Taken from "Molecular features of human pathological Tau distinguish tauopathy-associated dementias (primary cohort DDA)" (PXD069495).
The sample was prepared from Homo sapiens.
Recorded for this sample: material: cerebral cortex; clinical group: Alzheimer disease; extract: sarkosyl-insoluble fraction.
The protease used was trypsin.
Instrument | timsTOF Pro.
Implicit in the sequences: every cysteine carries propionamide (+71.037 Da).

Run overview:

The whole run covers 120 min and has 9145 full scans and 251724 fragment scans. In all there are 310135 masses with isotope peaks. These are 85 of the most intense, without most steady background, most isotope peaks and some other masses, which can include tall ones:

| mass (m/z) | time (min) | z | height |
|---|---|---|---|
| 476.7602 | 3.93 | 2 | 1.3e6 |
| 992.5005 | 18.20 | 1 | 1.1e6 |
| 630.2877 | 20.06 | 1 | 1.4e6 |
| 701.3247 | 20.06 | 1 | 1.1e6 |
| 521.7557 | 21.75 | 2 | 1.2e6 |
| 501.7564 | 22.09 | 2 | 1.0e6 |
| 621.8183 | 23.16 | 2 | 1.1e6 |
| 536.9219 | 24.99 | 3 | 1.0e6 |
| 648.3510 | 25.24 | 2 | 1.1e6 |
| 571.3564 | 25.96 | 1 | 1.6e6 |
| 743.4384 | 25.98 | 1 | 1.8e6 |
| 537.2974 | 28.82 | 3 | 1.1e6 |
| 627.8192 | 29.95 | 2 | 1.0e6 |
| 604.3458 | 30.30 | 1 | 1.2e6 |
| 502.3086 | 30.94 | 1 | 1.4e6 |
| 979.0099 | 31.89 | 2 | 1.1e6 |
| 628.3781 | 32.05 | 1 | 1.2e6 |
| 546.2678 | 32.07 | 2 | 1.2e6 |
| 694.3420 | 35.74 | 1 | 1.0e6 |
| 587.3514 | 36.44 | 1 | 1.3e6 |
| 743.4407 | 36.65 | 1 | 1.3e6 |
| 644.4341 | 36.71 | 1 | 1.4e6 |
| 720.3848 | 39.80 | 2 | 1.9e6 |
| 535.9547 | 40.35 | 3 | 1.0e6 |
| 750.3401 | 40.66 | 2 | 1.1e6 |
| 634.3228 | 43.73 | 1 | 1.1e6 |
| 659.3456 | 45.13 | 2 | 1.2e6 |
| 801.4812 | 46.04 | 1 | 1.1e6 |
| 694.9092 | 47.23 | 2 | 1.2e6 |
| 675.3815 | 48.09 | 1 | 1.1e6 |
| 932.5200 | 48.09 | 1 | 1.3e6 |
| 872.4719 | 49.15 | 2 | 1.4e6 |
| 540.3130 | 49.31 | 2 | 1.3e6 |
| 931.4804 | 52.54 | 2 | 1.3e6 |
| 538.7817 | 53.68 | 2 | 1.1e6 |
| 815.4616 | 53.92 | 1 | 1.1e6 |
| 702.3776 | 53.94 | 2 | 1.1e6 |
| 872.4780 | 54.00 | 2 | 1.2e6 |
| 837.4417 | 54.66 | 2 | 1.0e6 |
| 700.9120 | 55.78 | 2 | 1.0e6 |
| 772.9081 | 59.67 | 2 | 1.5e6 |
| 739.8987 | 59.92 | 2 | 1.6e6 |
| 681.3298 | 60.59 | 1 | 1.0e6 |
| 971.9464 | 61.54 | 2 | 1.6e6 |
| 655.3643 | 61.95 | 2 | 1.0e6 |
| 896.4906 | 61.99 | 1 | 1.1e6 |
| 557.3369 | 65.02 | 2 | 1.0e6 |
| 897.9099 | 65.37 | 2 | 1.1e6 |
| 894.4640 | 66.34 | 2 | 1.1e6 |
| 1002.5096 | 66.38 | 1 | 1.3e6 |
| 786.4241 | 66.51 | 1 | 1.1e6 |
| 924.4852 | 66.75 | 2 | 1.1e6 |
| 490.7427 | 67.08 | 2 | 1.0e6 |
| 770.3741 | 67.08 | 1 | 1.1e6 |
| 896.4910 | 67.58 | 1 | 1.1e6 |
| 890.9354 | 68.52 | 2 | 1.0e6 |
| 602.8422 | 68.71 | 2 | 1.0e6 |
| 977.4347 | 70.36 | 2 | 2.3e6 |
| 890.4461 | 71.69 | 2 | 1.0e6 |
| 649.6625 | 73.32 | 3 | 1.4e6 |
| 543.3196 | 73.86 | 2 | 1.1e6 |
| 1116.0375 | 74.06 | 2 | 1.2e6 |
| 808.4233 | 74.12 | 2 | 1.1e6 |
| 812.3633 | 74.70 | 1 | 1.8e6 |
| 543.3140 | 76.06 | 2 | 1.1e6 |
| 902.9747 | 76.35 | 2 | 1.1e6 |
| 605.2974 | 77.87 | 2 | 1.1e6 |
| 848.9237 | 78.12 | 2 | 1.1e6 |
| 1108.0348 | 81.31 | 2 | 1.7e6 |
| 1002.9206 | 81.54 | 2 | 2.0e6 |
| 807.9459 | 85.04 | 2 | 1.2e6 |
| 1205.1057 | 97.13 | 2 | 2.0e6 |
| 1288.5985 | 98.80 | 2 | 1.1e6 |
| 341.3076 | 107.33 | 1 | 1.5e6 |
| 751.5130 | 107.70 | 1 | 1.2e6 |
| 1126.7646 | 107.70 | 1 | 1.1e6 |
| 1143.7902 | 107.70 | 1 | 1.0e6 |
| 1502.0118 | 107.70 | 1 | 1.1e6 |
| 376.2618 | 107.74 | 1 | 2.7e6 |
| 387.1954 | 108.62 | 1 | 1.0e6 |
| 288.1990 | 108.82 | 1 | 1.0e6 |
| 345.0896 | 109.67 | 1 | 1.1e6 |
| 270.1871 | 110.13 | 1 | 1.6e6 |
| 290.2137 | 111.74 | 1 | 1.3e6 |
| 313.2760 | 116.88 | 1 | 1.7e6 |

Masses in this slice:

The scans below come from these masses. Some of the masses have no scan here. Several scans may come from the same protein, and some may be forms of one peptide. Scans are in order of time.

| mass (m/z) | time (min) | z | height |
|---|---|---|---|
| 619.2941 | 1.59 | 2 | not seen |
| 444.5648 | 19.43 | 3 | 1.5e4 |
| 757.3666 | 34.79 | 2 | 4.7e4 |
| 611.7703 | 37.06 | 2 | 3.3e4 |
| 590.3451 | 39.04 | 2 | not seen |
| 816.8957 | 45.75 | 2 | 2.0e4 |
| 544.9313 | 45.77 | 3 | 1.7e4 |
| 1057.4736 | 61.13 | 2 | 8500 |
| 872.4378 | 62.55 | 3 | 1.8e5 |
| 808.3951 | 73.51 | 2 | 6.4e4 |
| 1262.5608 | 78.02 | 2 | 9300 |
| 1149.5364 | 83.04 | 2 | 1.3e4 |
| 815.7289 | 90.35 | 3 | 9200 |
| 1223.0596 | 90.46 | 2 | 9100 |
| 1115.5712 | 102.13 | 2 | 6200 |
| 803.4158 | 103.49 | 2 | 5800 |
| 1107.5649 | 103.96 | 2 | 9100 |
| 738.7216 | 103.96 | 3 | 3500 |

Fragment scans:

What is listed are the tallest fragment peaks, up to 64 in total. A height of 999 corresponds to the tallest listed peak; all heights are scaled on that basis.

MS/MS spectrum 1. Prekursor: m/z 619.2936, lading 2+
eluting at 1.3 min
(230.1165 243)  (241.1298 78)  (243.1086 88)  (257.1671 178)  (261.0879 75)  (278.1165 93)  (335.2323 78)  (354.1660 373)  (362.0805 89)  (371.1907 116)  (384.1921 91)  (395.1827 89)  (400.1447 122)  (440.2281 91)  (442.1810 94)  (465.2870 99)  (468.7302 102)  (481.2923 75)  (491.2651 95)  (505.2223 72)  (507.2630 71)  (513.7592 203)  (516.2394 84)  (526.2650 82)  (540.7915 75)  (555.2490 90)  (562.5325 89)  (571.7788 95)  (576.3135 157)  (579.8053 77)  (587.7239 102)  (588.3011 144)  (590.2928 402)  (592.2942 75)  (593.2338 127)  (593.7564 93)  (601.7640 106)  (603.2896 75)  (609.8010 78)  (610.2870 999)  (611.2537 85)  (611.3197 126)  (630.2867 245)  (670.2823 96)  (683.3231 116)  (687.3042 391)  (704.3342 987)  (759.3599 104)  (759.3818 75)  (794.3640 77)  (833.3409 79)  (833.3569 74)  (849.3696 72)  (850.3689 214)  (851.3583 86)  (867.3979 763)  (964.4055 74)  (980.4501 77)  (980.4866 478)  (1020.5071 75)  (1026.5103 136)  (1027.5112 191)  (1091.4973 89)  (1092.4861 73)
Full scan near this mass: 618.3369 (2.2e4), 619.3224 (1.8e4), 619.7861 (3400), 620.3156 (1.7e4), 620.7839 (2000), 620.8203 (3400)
Annotation:
590.2928: y5
704.3342: y6 +N
867.3979: y7 +Y
980.4866: y8 +I
371.1907: b3 +QEI
849.3696: b7
687.3042: y6-NH3
850.3689: y7-NH3
1091.4973: y9-H2O
1092.4861: y9-NH3
354.1660: b3-NH3
516.2394: b4-H2O
630.2867: b5-H2O
230.1165: a2
610.2870: parent-H2O^2
243.1086: internal NQ
278.1165: internal YN
Candidate sequences:
* QEIYNSNNQK: 0.99
Protein: Fibrinogen gamma chain (FGG, P02679)

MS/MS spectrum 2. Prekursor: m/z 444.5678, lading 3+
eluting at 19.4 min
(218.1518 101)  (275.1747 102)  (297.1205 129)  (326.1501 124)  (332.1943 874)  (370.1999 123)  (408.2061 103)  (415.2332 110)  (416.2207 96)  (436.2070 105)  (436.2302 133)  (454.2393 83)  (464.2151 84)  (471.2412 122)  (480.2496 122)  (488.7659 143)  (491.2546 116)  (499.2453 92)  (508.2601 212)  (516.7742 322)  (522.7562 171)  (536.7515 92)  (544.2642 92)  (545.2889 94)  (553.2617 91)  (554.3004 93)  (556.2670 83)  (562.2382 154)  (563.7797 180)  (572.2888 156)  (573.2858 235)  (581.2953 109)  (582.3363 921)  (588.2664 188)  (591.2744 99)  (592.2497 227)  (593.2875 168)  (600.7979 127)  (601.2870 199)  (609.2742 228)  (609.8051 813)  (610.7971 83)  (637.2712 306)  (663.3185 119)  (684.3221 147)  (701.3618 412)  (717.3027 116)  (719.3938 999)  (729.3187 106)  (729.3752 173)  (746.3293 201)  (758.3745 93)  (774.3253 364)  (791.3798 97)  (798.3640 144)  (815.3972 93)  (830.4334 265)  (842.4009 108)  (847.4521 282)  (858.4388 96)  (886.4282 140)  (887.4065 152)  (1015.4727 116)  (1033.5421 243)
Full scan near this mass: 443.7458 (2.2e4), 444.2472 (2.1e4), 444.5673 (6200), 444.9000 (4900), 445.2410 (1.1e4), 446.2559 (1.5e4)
Annotation:
218.1518: y2 +AK
275.1747: y3 +G
332.1943: y4 +G
582.3363: y6 +HL
719.3938: y7 +H
847.4521: y8 +Q
516.7742: y10^2 +GQ
581.2953: y11^2 +E
609.8051: y12^2 +G
887.4065: b8
593.2875: b12^2
830.4334: y8-NH3
508.2601: y10-NH3^2
572.2888: y11-H2O^2
600.7979: y12-H2O^2
601.2870: y12-NH3^2
Candidate sequences:
* IGEGQQHHLGGAK: 0.99
Protein: Fibrinogen gamma chain (FGG, P02679)

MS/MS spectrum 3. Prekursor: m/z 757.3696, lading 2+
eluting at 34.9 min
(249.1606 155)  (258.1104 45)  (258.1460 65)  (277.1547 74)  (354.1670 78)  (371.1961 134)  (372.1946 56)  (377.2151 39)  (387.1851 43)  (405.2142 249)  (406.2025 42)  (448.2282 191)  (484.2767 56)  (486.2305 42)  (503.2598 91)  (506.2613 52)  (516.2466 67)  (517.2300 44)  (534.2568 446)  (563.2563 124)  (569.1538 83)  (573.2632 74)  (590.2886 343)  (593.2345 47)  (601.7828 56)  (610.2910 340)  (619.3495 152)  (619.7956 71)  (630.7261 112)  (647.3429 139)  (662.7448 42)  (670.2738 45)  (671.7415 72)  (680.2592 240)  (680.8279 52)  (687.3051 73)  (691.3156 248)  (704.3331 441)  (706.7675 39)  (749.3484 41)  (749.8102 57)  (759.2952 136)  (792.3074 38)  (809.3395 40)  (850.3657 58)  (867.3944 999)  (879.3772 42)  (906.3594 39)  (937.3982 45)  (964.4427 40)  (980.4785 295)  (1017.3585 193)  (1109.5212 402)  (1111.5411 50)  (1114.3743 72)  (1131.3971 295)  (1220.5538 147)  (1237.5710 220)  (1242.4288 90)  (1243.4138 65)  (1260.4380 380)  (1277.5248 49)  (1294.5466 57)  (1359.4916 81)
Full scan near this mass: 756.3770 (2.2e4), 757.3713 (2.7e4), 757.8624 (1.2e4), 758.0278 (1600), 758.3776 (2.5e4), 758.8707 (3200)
Compared with scan 1, the neutral mass is about 276.15 Da heavier. Recurring here: scan 1's y5, y6, y7 and y8. Moved by the same mass: that scan's b3 to 647.3429 (b5 here).
Annotation:
503.2598: y4
590.2886: y5 +S
704.3331: y6 +N
867.3944: y7 +Y
980.4785: y8 +I
1109.5212: y9 +E
1237.5710: y10 +Q
277.1547: b2 +YL
405.2142: b3 +Q
534.2568: b4 +E
647.3429: b5 +I
258.1460: y2-NH3
486.2305: y4-NH3
573.2632: y5-NH3
687.3051: y6-NH3
850.3657: y7-NH3
1220.5538: y10-NH3
610.2910: y10-H2O^2
516.2466: b4-H2O
517.2300: b4-NH3
249.1606: a2
377.2151: a3
506.2613: a4
619.3495: a5
258.1104: internal QE
484.2767: internal LQEI
Candidate sequences:
* YLQEIYNSNNQK: 0.99
Protein: Fibrinogen gamma chain (FGG, P02679)

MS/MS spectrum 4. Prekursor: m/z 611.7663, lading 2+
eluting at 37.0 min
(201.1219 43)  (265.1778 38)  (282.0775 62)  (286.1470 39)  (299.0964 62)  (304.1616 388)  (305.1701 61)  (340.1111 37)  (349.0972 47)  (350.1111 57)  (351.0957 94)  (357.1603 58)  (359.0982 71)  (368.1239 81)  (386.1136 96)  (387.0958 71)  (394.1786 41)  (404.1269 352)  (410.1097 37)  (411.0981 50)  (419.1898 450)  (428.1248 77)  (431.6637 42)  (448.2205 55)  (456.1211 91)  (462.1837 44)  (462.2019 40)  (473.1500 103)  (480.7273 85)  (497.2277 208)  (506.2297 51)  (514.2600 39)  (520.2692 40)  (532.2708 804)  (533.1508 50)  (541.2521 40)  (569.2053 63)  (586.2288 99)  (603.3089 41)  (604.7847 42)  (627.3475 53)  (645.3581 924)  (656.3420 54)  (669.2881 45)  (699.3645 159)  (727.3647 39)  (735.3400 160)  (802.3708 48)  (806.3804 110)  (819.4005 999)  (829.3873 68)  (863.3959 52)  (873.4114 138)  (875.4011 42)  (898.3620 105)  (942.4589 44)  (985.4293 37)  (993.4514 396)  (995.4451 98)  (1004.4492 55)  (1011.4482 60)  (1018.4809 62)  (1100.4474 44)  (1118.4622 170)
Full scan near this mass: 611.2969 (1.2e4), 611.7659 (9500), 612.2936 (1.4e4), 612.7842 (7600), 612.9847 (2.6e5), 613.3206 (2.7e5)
Annotation:
304.1616: y2 +ER
419.1898: y3 +D
532.2708: y4 +L
645.3581: y5 +I
819.4005: y6 +C
993.4514: y7 +C
497.2277: y7^2
404.1269: b3 +DNC
286.1470: y2-H2O
514.2600: y4-H2O
627.3475: y5-H2O
802.3708: y6-NH3
386.1136: b3-H2O
387.0958: b3-NH3
349.0972: internal CC
462.1837: internal CCI
Candidate sequences:
* DNCCILDER: 0.99
Protein: Fibrinogen gamma chain (FGG, P02679)

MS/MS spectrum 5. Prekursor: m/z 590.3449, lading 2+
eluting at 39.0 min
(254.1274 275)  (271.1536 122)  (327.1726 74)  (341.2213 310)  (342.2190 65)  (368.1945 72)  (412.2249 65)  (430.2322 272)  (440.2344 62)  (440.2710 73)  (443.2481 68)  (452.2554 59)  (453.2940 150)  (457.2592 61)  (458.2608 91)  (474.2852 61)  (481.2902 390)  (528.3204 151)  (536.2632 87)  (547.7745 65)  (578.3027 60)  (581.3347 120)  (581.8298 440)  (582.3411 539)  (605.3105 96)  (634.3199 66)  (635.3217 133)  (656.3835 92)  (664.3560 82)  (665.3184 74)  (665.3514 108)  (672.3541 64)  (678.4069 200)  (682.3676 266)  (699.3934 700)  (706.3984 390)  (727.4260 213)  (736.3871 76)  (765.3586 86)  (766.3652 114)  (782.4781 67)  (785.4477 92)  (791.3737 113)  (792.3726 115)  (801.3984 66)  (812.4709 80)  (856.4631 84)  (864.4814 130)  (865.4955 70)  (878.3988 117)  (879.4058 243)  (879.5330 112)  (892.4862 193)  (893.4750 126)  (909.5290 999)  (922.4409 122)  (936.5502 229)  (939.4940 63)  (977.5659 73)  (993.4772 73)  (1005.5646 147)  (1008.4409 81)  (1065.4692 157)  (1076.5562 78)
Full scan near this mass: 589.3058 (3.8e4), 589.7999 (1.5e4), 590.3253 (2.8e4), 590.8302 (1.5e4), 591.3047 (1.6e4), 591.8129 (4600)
Annotation:
474.2852: y3 +WIR
699.3934: y5 +PQ
812.4709: y6 +I
909.5290: y7 +P
271.1536: b2 +NR
481.2902: b4 +PI
706.3984: b6 +PQ
892.4862: b7 +W
1005.5646: b8 +I
457.2592: y3-NH3
682.3676: y5-NH3
254.1274: b2-NH3
453.2940: a4
678.4069: a6
864.4814: a7
977.5659: a8
581.3347: parent-H2O^2
581.8298: parent-NH3^2
Candidate sequences:
* NRPIPQWIR: 0.99
Protein: Putative ribosomal protein eL39-like 5 (RPL39P5, Q59GN2) (or a close relative)

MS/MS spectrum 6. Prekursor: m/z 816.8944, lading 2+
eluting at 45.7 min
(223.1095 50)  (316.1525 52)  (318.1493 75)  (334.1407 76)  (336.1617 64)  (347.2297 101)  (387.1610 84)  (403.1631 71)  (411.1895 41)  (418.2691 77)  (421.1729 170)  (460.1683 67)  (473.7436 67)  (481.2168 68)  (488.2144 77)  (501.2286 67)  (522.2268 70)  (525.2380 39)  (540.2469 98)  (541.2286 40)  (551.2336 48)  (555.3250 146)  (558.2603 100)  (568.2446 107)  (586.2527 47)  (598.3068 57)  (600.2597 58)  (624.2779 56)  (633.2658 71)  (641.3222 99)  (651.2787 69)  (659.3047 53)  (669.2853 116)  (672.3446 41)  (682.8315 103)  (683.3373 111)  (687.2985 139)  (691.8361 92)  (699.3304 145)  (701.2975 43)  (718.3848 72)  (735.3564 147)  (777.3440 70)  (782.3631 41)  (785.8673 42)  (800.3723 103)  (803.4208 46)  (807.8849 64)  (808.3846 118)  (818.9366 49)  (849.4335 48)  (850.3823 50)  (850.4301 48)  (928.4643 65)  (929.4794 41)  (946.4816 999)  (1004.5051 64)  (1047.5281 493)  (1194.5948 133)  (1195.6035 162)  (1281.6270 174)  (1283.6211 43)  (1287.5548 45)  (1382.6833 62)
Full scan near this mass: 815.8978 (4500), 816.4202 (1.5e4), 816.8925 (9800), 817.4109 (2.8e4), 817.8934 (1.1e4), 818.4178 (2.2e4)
Annotation:
347.2297: y3 +VTK
418.2691: y4 +A
555.3250: y5 +H
718.3848: y6 +Y
849.4335: y7 +M
946.4816: y8 +P
473.7436: y8^2
1047.5281: y9 +T
1194.5948: y10 +F
1281.6270: y11 +S
641.3222: y11^2
1382.6833: y12 +T
691.8361: y12^2
735.3564: y13^2 +S
586.2527: b5
687.2985: b6 +T
928.4643: y8-H2O
682.8315: y12-H2O^2
683.3373: y12-NH3^2
334.1407: b3-H2O
421.1729: b4-H2O
568.2446: b5-H2O
669.2853: b6-H2O
223.1095: a2
659.3047: a6
807.8849: parent-H2O^2
808.3846: parent-NH3^2
600.2597: internal PMYHA
699.3304: internal PMYHAV
850.4301: y7+i
1195.6035: y10+i
Candidate sequences:
* YSTSFTPMYHAVTK: 0.99
Protein: Glutathione reductase, mitochondrial (GSR, P00390)

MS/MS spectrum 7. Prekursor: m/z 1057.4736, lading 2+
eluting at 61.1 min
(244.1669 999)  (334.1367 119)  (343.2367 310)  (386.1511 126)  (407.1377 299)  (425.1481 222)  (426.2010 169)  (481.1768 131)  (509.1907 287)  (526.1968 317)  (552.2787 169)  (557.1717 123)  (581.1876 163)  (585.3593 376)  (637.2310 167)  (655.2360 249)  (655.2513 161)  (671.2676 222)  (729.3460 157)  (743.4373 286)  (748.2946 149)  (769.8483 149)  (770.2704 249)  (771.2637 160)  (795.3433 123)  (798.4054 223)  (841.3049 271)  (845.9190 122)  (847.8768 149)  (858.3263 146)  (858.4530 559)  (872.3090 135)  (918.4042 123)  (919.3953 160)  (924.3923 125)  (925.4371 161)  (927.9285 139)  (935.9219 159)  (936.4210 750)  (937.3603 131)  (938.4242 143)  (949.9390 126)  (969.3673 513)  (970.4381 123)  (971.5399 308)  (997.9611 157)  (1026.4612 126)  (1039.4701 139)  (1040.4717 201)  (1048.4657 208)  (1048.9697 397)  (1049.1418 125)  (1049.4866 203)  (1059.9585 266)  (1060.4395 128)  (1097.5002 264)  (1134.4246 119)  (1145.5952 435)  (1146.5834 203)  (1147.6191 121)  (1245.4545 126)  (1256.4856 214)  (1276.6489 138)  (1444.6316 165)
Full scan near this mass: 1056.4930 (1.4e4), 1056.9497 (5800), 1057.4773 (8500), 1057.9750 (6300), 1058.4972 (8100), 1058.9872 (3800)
Annotation:
244.1669: y2 +PK
343.2367: y3 +V
585.3593: y5 +IE
743.4373: y7 +GT
858.4530: y8 +D
971.5399: y9 +I
1145.5952: y10 +C
970.4381: y17^2
425.1481: b3 +CSY
526.1968: b4 +T
655.2360: b5 +E
770.2704: b6 +D
841.3049: b7 +A
969.3673: b8 +Q
1256.4856: b10 +CI
918.4042: y16-NH3^2
407.1377: b3-H2O
637.2310: b5-H2O
1048.4657: parent-H2O^2
1048.9697: parent-NH3^2
509.1907: internal YTED
Candidate sequences:
* CSYTEDAQCIDGTIEVPK: 0.99
Protein: Beta-2-glycoprotein 1 (APOH, P02749)

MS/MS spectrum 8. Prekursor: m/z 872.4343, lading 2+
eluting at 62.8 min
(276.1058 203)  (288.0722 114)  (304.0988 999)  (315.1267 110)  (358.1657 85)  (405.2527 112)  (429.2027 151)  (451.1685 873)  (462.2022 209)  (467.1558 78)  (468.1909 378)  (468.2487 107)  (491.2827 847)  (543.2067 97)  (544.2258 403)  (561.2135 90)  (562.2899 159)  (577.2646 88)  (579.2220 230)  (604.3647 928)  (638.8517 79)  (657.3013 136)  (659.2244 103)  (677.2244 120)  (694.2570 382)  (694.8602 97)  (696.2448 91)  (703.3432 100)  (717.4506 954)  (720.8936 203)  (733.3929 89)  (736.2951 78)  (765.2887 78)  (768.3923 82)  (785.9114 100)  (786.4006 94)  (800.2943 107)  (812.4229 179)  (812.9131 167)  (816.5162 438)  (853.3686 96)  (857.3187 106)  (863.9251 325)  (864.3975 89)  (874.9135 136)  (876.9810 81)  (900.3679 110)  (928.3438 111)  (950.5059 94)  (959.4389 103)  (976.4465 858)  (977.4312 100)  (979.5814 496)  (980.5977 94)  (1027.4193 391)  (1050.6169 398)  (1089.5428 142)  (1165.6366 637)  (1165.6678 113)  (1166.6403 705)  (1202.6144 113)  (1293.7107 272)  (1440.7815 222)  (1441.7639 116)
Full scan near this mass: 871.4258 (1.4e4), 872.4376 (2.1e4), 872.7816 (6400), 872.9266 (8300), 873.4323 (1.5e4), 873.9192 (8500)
Annotation:
491.2827: y4
604.3647: y5 +L
717.4506: y6 +L
816.5162: y7 +V
979.5814: y8 +Y
1050.6169: y9 +A
1165.6366: y10 +D
1293.7107: y11 +Q
1440.7815: y12 +F
720.8936: y12^2
304.0988: b2 +CE
451.1685: b3 +F
579.2220: b4 +Q
694.2570: b5 +D
765.2887: b6 +A
928.3438: b7 +Y
1027.4193: b8 +V
638.8517: y11-NH3^2
561.2135: b4-H2O
677.2244: b5-NH3
276.1058: a2
863.9251: parent-NH3^2
462.2022: internal FQDA
1166.6403: y10+i
Candidate sequences:
* CEFQDAYVLLSEKK: 0.99
Protein: 60 kDa heat shock protein, mitochondrial (HSPD1, P10809)

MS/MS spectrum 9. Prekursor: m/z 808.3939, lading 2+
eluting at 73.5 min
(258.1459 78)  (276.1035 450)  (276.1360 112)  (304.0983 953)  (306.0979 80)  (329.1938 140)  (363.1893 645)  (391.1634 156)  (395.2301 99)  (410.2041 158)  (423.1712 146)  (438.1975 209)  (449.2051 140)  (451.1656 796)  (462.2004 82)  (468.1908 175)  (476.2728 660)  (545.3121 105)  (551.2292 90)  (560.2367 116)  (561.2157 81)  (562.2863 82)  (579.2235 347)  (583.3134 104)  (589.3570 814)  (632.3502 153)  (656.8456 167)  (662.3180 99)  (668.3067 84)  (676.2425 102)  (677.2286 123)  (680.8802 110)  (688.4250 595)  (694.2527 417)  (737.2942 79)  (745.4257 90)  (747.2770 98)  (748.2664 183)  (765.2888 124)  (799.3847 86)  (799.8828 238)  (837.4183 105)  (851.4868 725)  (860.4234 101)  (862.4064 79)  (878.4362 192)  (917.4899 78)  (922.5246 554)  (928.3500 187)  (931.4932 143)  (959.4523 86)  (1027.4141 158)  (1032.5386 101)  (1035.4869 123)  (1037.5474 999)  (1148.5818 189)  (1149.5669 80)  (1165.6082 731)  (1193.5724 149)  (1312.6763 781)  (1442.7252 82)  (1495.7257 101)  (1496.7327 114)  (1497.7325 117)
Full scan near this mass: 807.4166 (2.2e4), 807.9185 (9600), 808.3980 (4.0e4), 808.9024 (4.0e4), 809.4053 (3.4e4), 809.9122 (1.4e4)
Compared with scan 8, this peptide measures about 128.08 Da lighter. Recurring here: that scan's b2, b3, b4, b5, b6, b7 and b8. Moved by the same mass: that scan's y5 to 476.2728 (y4 here), y6 to 589.3570 (y5 here), y7 to 688.4250 (y6 here), y8 to 851.4868 (y7 here), y9 to 922.5246 (y8 here).
Annotation:
363.1893: y3 +SEK
476.2728: y4 +L
589.3570: y5 +L
688.4250: y6 +V
851.4868: y7 +Y
922.5246: y8 +A
1037.5474: y9 +D
1165.6082: y10 +Q
583.3134: y10^2
1312.6763: y11 +F
656.8456: y11^2
304.0983: b2 +CE
451.1656: b3 +F
579.2235: b4 +Q
694.2527: b5 +D
765.2888: b6 +A
928.3500: b7 +Y
1027.4141: b8 +V
258.1459: y2-H2O
1148.5818: y10-NH3
561.2157: b4-H2O
676.2425: b5-H2O
677.2286: b5-NH3
747.2770: b6-H2O
748.2664: b6-NH3
276.1035: a2
423.1712: a3
551.2292: a4
737.2942: a6
799.3847: parent-H2O^2
799.8828: parent-NH3^2
276.1360: internal FQ
391.1634: internal FQD
449.2051: internal DAYV
462.2004: internal FQDA
Candidate sequences:
* CEFQDAYVLLSEK: 0.99
Protein: 60 kDa heat shock protein, mitochondrial (HSPD1, P10809)

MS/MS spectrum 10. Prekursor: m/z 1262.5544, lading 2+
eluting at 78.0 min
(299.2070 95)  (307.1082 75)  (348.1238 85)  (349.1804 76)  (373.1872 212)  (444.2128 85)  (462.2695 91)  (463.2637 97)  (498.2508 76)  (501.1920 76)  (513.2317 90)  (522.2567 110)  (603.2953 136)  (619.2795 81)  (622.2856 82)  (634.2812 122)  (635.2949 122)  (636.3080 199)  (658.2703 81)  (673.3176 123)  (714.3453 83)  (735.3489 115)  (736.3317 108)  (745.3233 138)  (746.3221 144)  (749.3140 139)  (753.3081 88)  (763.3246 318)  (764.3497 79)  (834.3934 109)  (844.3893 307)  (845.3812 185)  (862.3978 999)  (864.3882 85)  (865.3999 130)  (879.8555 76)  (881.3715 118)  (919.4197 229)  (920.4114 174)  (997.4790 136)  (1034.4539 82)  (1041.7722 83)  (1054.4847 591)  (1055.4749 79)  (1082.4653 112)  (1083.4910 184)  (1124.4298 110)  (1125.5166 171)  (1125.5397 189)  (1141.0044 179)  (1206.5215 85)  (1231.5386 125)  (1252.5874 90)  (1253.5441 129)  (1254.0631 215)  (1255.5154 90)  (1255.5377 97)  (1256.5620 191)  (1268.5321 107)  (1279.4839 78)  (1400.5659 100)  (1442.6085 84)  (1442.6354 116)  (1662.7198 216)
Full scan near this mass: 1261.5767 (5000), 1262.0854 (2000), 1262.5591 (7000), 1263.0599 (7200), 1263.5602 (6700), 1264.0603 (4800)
Annotation:
522.2567: y4
636.3080: y5 +N
997.4790: y8 +DFV
1054.4847: y9 +G
1125.5166: y10 +A
1256.5620: y11 +M
1442.6354: y13 +DA
1662.7198: y15 +GY
373.1872: b3 +IMQ
634.2812: b6 +SSS
763.3246: b7 +E
862.3978: b8 +V
919.4197: b9 +G
1082.4653: b10 +Y
1268.5321: b12 +DA
619.2795: y5-NH3
865.3999: y7-NH3
745.3233: b7-H2O
844.3893: b8-H2O
845.3812: b8-NH3
1253.5441: parent-H2O^2
1254.0631: parent-NH3^2
Candidate sequences:
* IMQSSSEVGYDAMAGDFVNM[Oxidation]VEK: 0.99
Protein: 60 kDa heat shock protein, mitochondrial (HSPD1, P10809)

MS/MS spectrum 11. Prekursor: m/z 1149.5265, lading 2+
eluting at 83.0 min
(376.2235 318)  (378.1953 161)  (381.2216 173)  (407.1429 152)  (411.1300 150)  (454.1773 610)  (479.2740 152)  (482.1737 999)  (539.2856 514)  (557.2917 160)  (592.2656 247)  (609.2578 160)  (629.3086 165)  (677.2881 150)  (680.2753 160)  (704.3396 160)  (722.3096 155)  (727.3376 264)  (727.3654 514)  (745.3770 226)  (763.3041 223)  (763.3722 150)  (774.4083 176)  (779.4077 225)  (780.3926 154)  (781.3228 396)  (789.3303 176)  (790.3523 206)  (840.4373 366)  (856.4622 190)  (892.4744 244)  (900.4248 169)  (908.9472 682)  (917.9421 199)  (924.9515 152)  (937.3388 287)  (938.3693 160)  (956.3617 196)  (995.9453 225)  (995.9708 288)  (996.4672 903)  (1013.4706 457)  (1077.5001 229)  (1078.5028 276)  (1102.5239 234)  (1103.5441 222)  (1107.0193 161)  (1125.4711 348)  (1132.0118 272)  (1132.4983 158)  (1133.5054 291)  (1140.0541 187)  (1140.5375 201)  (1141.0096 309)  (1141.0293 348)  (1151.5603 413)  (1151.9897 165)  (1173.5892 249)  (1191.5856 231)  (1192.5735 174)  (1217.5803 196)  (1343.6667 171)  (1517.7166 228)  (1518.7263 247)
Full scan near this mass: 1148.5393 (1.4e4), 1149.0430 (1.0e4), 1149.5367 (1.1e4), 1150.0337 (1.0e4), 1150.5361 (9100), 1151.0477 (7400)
Annotation:
376.2235: y3 +QTK
539.2856: y4 +Y
727.3654: y6 +ST
840.4373: y7 +L
1173.5892: y10 +ADF
1517.7166: y13 +CGI
908.9472: y16^2 +PTT
995.9708: y17^2 +C
1077.5001: y18^2 +Y
482.1737: b4
680.2753: b6 +PT
781.3228: b7 +T
1125.4711: b10 +CGI
900.4248: y16-NH3^2
763.3041: b7-H2O
454.1773: a4
1140.5375: parent-H2O^2
1141.0096: parent-NH3^2
1141.0293: parent-H2O^2+i
1518.7263: y13+i
Candidate sequences:
* GSYCPTTCGIADFLSTYQTK: 0.99
Protein: Fibrinogen gamma chain (FGG, P02679)

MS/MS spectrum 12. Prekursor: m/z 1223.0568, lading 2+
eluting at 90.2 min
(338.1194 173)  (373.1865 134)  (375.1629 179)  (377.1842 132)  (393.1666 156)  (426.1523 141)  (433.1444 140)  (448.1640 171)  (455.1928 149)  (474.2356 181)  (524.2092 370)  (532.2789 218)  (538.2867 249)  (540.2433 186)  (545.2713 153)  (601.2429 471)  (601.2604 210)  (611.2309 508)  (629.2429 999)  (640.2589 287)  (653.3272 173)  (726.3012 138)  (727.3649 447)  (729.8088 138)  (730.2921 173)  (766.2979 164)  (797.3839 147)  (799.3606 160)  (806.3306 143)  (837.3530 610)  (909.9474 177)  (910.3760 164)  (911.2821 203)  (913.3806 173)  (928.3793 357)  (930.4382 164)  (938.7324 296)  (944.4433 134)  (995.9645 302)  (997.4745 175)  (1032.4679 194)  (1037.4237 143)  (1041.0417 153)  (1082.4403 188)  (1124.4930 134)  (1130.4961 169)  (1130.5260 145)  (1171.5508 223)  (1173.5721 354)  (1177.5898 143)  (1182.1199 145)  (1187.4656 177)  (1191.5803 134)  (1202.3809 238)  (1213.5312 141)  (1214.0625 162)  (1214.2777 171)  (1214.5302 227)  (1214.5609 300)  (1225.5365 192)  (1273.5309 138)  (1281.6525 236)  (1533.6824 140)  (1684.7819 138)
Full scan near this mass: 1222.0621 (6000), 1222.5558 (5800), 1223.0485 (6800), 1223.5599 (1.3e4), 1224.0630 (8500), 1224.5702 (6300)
Relative to scan 11, this peptide measures about 147.06 Da heavier. Recurring here: that scan's y6, y10 and y17^2. Moved by the same mass: that scan's b4 to 629.2429 (b5 here), b7 to 928.3793 (b8 here).
Annotation:
727.3649: y6
1173.5721: y10
995.9645: y17^2
455.1928: b4
629.2429: b5 +C
726.3012: b6 +P
928.3793: b8 +TT
611.2309: b5-H2O
910.3760: b8-H2O
601.2429: a5
1214.0625: parent-H2O^2
1214.5302: parent-NH3^2
1214.5609: parent-H2O^2+i
Candidate sequences:
* FGSYCPTTCGIADFLSTYQTK: 0.90
Protein: Fibrinogen gamma chain (FGG, P02679)

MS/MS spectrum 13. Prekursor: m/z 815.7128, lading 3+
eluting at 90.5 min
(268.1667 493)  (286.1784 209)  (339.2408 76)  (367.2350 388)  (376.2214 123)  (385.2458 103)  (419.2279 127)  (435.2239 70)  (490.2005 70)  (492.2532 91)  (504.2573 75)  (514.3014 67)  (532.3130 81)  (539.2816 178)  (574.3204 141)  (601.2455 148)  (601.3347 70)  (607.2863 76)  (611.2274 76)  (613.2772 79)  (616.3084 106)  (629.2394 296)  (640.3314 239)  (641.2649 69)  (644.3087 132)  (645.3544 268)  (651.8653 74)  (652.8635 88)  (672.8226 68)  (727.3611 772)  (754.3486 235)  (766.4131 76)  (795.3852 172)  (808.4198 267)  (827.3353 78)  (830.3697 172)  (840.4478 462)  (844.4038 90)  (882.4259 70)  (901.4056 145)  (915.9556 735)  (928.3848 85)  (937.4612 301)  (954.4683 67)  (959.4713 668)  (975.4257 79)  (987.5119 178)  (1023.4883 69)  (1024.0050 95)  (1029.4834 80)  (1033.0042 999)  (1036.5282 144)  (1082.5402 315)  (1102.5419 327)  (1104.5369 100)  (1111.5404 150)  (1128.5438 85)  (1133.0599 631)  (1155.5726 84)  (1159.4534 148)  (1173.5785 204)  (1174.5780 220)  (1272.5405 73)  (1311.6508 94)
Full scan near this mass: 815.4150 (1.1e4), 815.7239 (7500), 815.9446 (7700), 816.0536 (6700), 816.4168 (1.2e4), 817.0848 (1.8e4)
The same neutral mass as scan 12, at another charge and at about the same time. Recurring here: scan 12's b5, b8, y6 and y10.
Annotation:
376.2214: y3 +QTK
539.2816: y4 +Y
640.3314: y5 +T
727.3611: y6 +S
840.4478: y7 +L
987.5119: y8 +F
1102.5419: y9 +D
1173.5785: y10 +A
629.2394: b5
827.3353: b7 +PT
928.3848: b8 +T
1159.4534: b10 +CG
1272.5405: b11 +I
1155.5726: y10-H2O
611.2274: b5-H2O
601.2455: a5
644.3087: internal PTTCGI
1174.5780: y10+i
Candidate sequences:
* FGSYCPTTCGIADFLSTYQTK: 0.99
Protein: Fibrinogen gamma chain (FGG, P02679)

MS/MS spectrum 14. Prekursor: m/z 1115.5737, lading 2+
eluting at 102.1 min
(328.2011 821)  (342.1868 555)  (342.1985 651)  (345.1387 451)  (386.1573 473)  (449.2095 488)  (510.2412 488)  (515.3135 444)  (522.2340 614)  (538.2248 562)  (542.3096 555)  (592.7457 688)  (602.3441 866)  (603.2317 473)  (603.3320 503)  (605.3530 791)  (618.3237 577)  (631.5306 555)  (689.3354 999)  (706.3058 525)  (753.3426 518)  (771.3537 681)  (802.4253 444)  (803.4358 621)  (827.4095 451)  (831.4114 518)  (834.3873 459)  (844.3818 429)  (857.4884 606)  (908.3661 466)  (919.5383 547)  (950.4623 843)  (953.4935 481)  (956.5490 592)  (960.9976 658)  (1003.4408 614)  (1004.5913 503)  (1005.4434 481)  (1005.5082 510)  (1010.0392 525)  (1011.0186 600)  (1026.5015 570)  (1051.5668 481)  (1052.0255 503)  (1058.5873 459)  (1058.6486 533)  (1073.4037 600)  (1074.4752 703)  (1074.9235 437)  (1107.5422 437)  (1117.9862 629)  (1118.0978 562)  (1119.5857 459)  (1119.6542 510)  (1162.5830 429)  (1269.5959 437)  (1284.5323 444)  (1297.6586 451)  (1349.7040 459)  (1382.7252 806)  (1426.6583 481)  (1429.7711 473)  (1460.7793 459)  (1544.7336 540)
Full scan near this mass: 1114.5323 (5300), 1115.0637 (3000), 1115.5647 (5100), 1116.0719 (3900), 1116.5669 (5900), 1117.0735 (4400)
Annotation:
602.3441: y5
542.3096: b5
689.3354: b6 +M[Oxidation]
802.4253: b7 +I
328.2011: y3-NH3
Candidate sequences:
* LPVMTM[Oxidation]IPDVDCLLWAIGR: 0.45
* LPVM[Oxidation]TMIPDVDCLLWAIGR: 0.10
Protein: Glutathione reductase, mitochondrial (GSR, P00390), if the peptide is right

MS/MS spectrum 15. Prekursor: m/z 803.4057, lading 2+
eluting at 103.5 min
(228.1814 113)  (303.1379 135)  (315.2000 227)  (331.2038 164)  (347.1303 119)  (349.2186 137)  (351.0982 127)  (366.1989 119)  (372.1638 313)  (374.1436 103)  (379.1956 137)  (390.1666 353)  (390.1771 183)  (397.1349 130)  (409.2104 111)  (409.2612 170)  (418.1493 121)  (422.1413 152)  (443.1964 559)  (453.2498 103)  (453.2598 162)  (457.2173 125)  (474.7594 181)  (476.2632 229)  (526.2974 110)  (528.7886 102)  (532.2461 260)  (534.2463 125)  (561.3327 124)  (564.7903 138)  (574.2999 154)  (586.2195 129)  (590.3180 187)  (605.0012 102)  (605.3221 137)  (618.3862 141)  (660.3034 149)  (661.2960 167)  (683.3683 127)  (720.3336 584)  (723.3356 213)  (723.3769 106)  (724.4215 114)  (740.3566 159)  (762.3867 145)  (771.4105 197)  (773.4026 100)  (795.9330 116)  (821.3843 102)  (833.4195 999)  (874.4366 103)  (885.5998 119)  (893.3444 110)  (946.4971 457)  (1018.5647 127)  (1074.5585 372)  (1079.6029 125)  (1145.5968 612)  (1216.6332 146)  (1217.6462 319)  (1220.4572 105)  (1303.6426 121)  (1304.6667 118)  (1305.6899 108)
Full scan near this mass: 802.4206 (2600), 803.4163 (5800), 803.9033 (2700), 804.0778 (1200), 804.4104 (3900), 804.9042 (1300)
Annotation:
476.2632: y4
720.3336: y6 +DE
833.4195: y7 +L
946.4971: y8 +L
1074.5585: y9 +Q
1145.5968: y10 +A
1216.6332: y11 +A
1303.6426: y12 +S
303.1379: b2 +[Acetyl]-M[Oxidation]I
390.1666: b3 +S
532.2461: b5 +AA
660.3034: b6 +Q
528.7886: y9-H2O^2
564.7903: y10-NH3^2
372.1638: b3-H2O
443.1964: b4-H2O
Candidate sequences:
* [Acetyl]-M[Oxidation]ISAAQLLDELMGR: 0.99
Protein: Luc7-like protein 3 (LUC7L3, O95232)

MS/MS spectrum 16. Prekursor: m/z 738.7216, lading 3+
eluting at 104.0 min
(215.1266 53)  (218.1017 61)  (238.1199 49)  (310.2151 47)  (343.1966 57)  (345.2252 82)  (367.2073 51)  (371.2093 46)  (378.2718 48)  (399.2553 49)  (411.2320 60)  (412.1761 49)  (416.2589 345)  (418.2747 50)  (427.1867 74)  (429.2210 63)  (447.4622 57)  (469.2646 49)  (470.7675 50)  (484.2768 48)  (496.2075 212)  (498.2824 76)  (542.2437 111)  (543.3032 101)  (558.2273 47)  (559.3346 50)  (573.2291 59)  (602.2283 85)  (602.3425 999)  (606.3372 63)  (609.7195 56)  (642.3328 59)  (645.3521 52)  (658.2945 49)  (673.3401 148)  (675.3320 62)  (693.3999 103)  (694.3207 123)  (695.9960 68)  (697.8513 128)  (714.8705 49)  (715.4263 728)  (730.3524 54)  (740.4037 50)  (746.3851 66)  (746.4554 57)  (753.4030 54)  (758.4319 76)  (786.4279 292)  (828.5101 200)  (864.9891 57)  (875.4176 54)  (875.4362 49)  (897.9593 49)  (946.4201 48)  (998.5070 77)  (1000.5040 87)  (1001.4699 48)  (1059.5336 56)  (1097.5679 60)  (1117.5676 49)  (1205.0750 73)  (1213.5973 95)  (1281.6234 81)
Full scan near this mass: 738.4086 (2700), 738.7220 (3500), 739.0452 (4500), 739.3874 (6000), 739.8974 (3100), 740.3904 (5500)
Annotation:
345.2252: y3 +IGR
416.2589: y4 +A
602.3425: y5 +W
715.4263: y6 +L
828.5101: y7 +L
714.8705: y12^2
310.2151: b3 +LPV
673.3401: b6 +MTM
786.4279: b7 +I
998.5070: b9 +PD
1097.5679: b10 +V
645.3521: a6
758.4319: a7
371.2093: internal LWA
427.1867: internal PDVD
Candidate sequences:
* LPVMTMIPDVDCLLWAIGR: 0.99
Protein: Glutathione reductase, mitochondrial (GSR, P00390)

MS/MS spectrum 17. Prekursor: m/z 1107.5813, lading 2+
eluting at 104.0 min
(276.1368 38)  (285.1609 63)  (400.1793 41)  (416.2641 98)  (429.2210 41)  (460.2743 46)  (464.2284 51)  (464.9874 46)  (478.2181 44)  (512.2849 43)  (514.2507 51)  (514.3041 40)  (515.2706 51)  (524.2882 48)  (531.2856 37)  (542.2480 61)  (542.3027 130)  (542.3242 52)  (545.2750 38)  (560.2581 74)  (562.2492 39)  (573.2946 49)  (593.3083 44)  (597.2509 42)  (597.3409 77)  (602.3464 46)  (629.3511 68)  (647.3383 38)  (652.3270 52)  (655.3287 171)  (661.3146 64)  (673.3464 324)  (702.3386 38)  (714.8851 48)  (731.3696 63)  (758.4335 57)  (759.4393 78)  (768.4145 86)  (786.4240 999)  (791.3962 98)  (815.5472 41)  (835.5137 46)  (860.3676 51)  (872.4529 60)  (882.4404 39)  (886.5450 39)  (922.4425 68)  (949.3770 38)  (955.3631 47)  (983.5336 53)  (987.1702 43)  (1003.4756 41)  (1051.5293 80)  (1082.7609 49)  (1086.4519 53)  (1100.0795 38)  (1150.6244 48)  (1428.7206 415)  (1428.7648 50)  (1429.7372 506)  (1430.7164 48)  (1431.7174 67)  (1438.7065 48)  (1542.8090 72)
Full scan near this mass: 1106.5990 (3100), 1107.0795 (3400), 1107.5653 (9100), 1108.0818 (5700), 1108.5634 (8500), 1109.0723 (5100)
Same neutral mass as scan 16, at another charge and at about the same time. Shared peaks include that scan's b6, b7, y4 and y5.
Annotation:
416.2641: y4
602.3464: y5 +W
1428.7206: y12
542.3027: b5
673.3464: b6 +M
786.4240: b7 +I
524.2882: b5-H2O
655.3287: b6-H2O
768.4145: b7-H2O
758.4335: a7
429.2210: internal PVMT
560.2581: internal PVMTM
Candidate sequences:
* LPVMTMIPDVDCLLWAIGR: 0.90
Protein: Glutathione reductase, mitochondrial (GSR, P00390)

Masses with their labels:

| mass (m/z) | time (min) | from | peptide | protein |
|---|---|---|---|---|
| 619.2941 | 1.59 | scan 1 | QEIYNSNNQK | FGG |
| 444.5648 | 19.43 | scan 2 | IGEGQQHHLGGAK | FGG |
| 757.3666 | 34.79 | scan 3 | YLQEIYNSNNQK | FGG |
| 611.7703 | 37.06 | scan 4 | DNCCILDER | FGG |
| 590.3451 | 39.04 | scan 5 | NRPIPQWIR | RPL39P5 (or a close relative) |
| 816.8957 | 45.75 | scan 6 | YSTSFTPMYHAVTK | GSR |
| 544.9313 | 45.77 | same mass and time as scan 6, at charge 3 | YSTSFTPMYHAVTK | GSR |
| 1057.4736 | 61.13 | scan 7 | CSYTEDAQCIDGTIEVPK | APOH |
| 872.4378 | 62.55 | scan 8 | CEFQDAYVLLSEKK | HSPD1 |
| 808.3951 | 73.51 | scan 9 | CEFQDAYVLLSEK | HSPD1 |
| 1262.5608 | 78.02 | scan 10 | IMQSSSEVGYDAMAGDFVNM[Oxidation]VEK | HSPD1 |
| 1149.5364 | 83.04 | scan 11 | GSYCPTTCGIADFLSTYQTK | FGG |
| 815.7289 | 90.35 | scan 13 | FGSYCPTTCGIADFLSTYQTK | FGG |
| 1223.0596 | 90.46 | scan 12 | FGSYCPTTCGIADFLSTYQTK | FGG |
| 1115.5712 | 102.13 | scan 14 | LPVMTM[Oxidation]IPDVDCLLWAIGR (only a guess) | GSR, if the peptide is right |
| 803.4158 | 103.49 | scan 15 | [Acetyl]-M[Oxidation]ISAAQLLDELMGR | LUC7L3 |
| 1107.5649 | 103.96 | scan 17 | LPVMTMIPDVDCLLWAIGR | GSR |
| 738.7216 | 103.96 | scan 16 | LPVMTMIPDVDCLLWAIGR | GSR |

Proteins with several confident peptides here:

- Scans 1, 2, 3, 4, 11, 12 and 13: 6 peptides of Fibrinogen gamma chain (FGG, P02679). These scans cover residues 32-61, 135-146 and 420-432 of its 453 residues.
- Scans 6, 16 and 17: 2 peptides of Glutathione reductase, mitochondrial (GSR, P00390). These scans cover residues 317-335 and 443-456 of its 522 residues. Scan 14 may belong here too.
- Scans 8, 9 and 10: 3 peptides of 60 kDa heat shock protein, mitochondrial (HSPD1, P10809). These scans cover residues 237-250 and 494-516 of its 573 residues.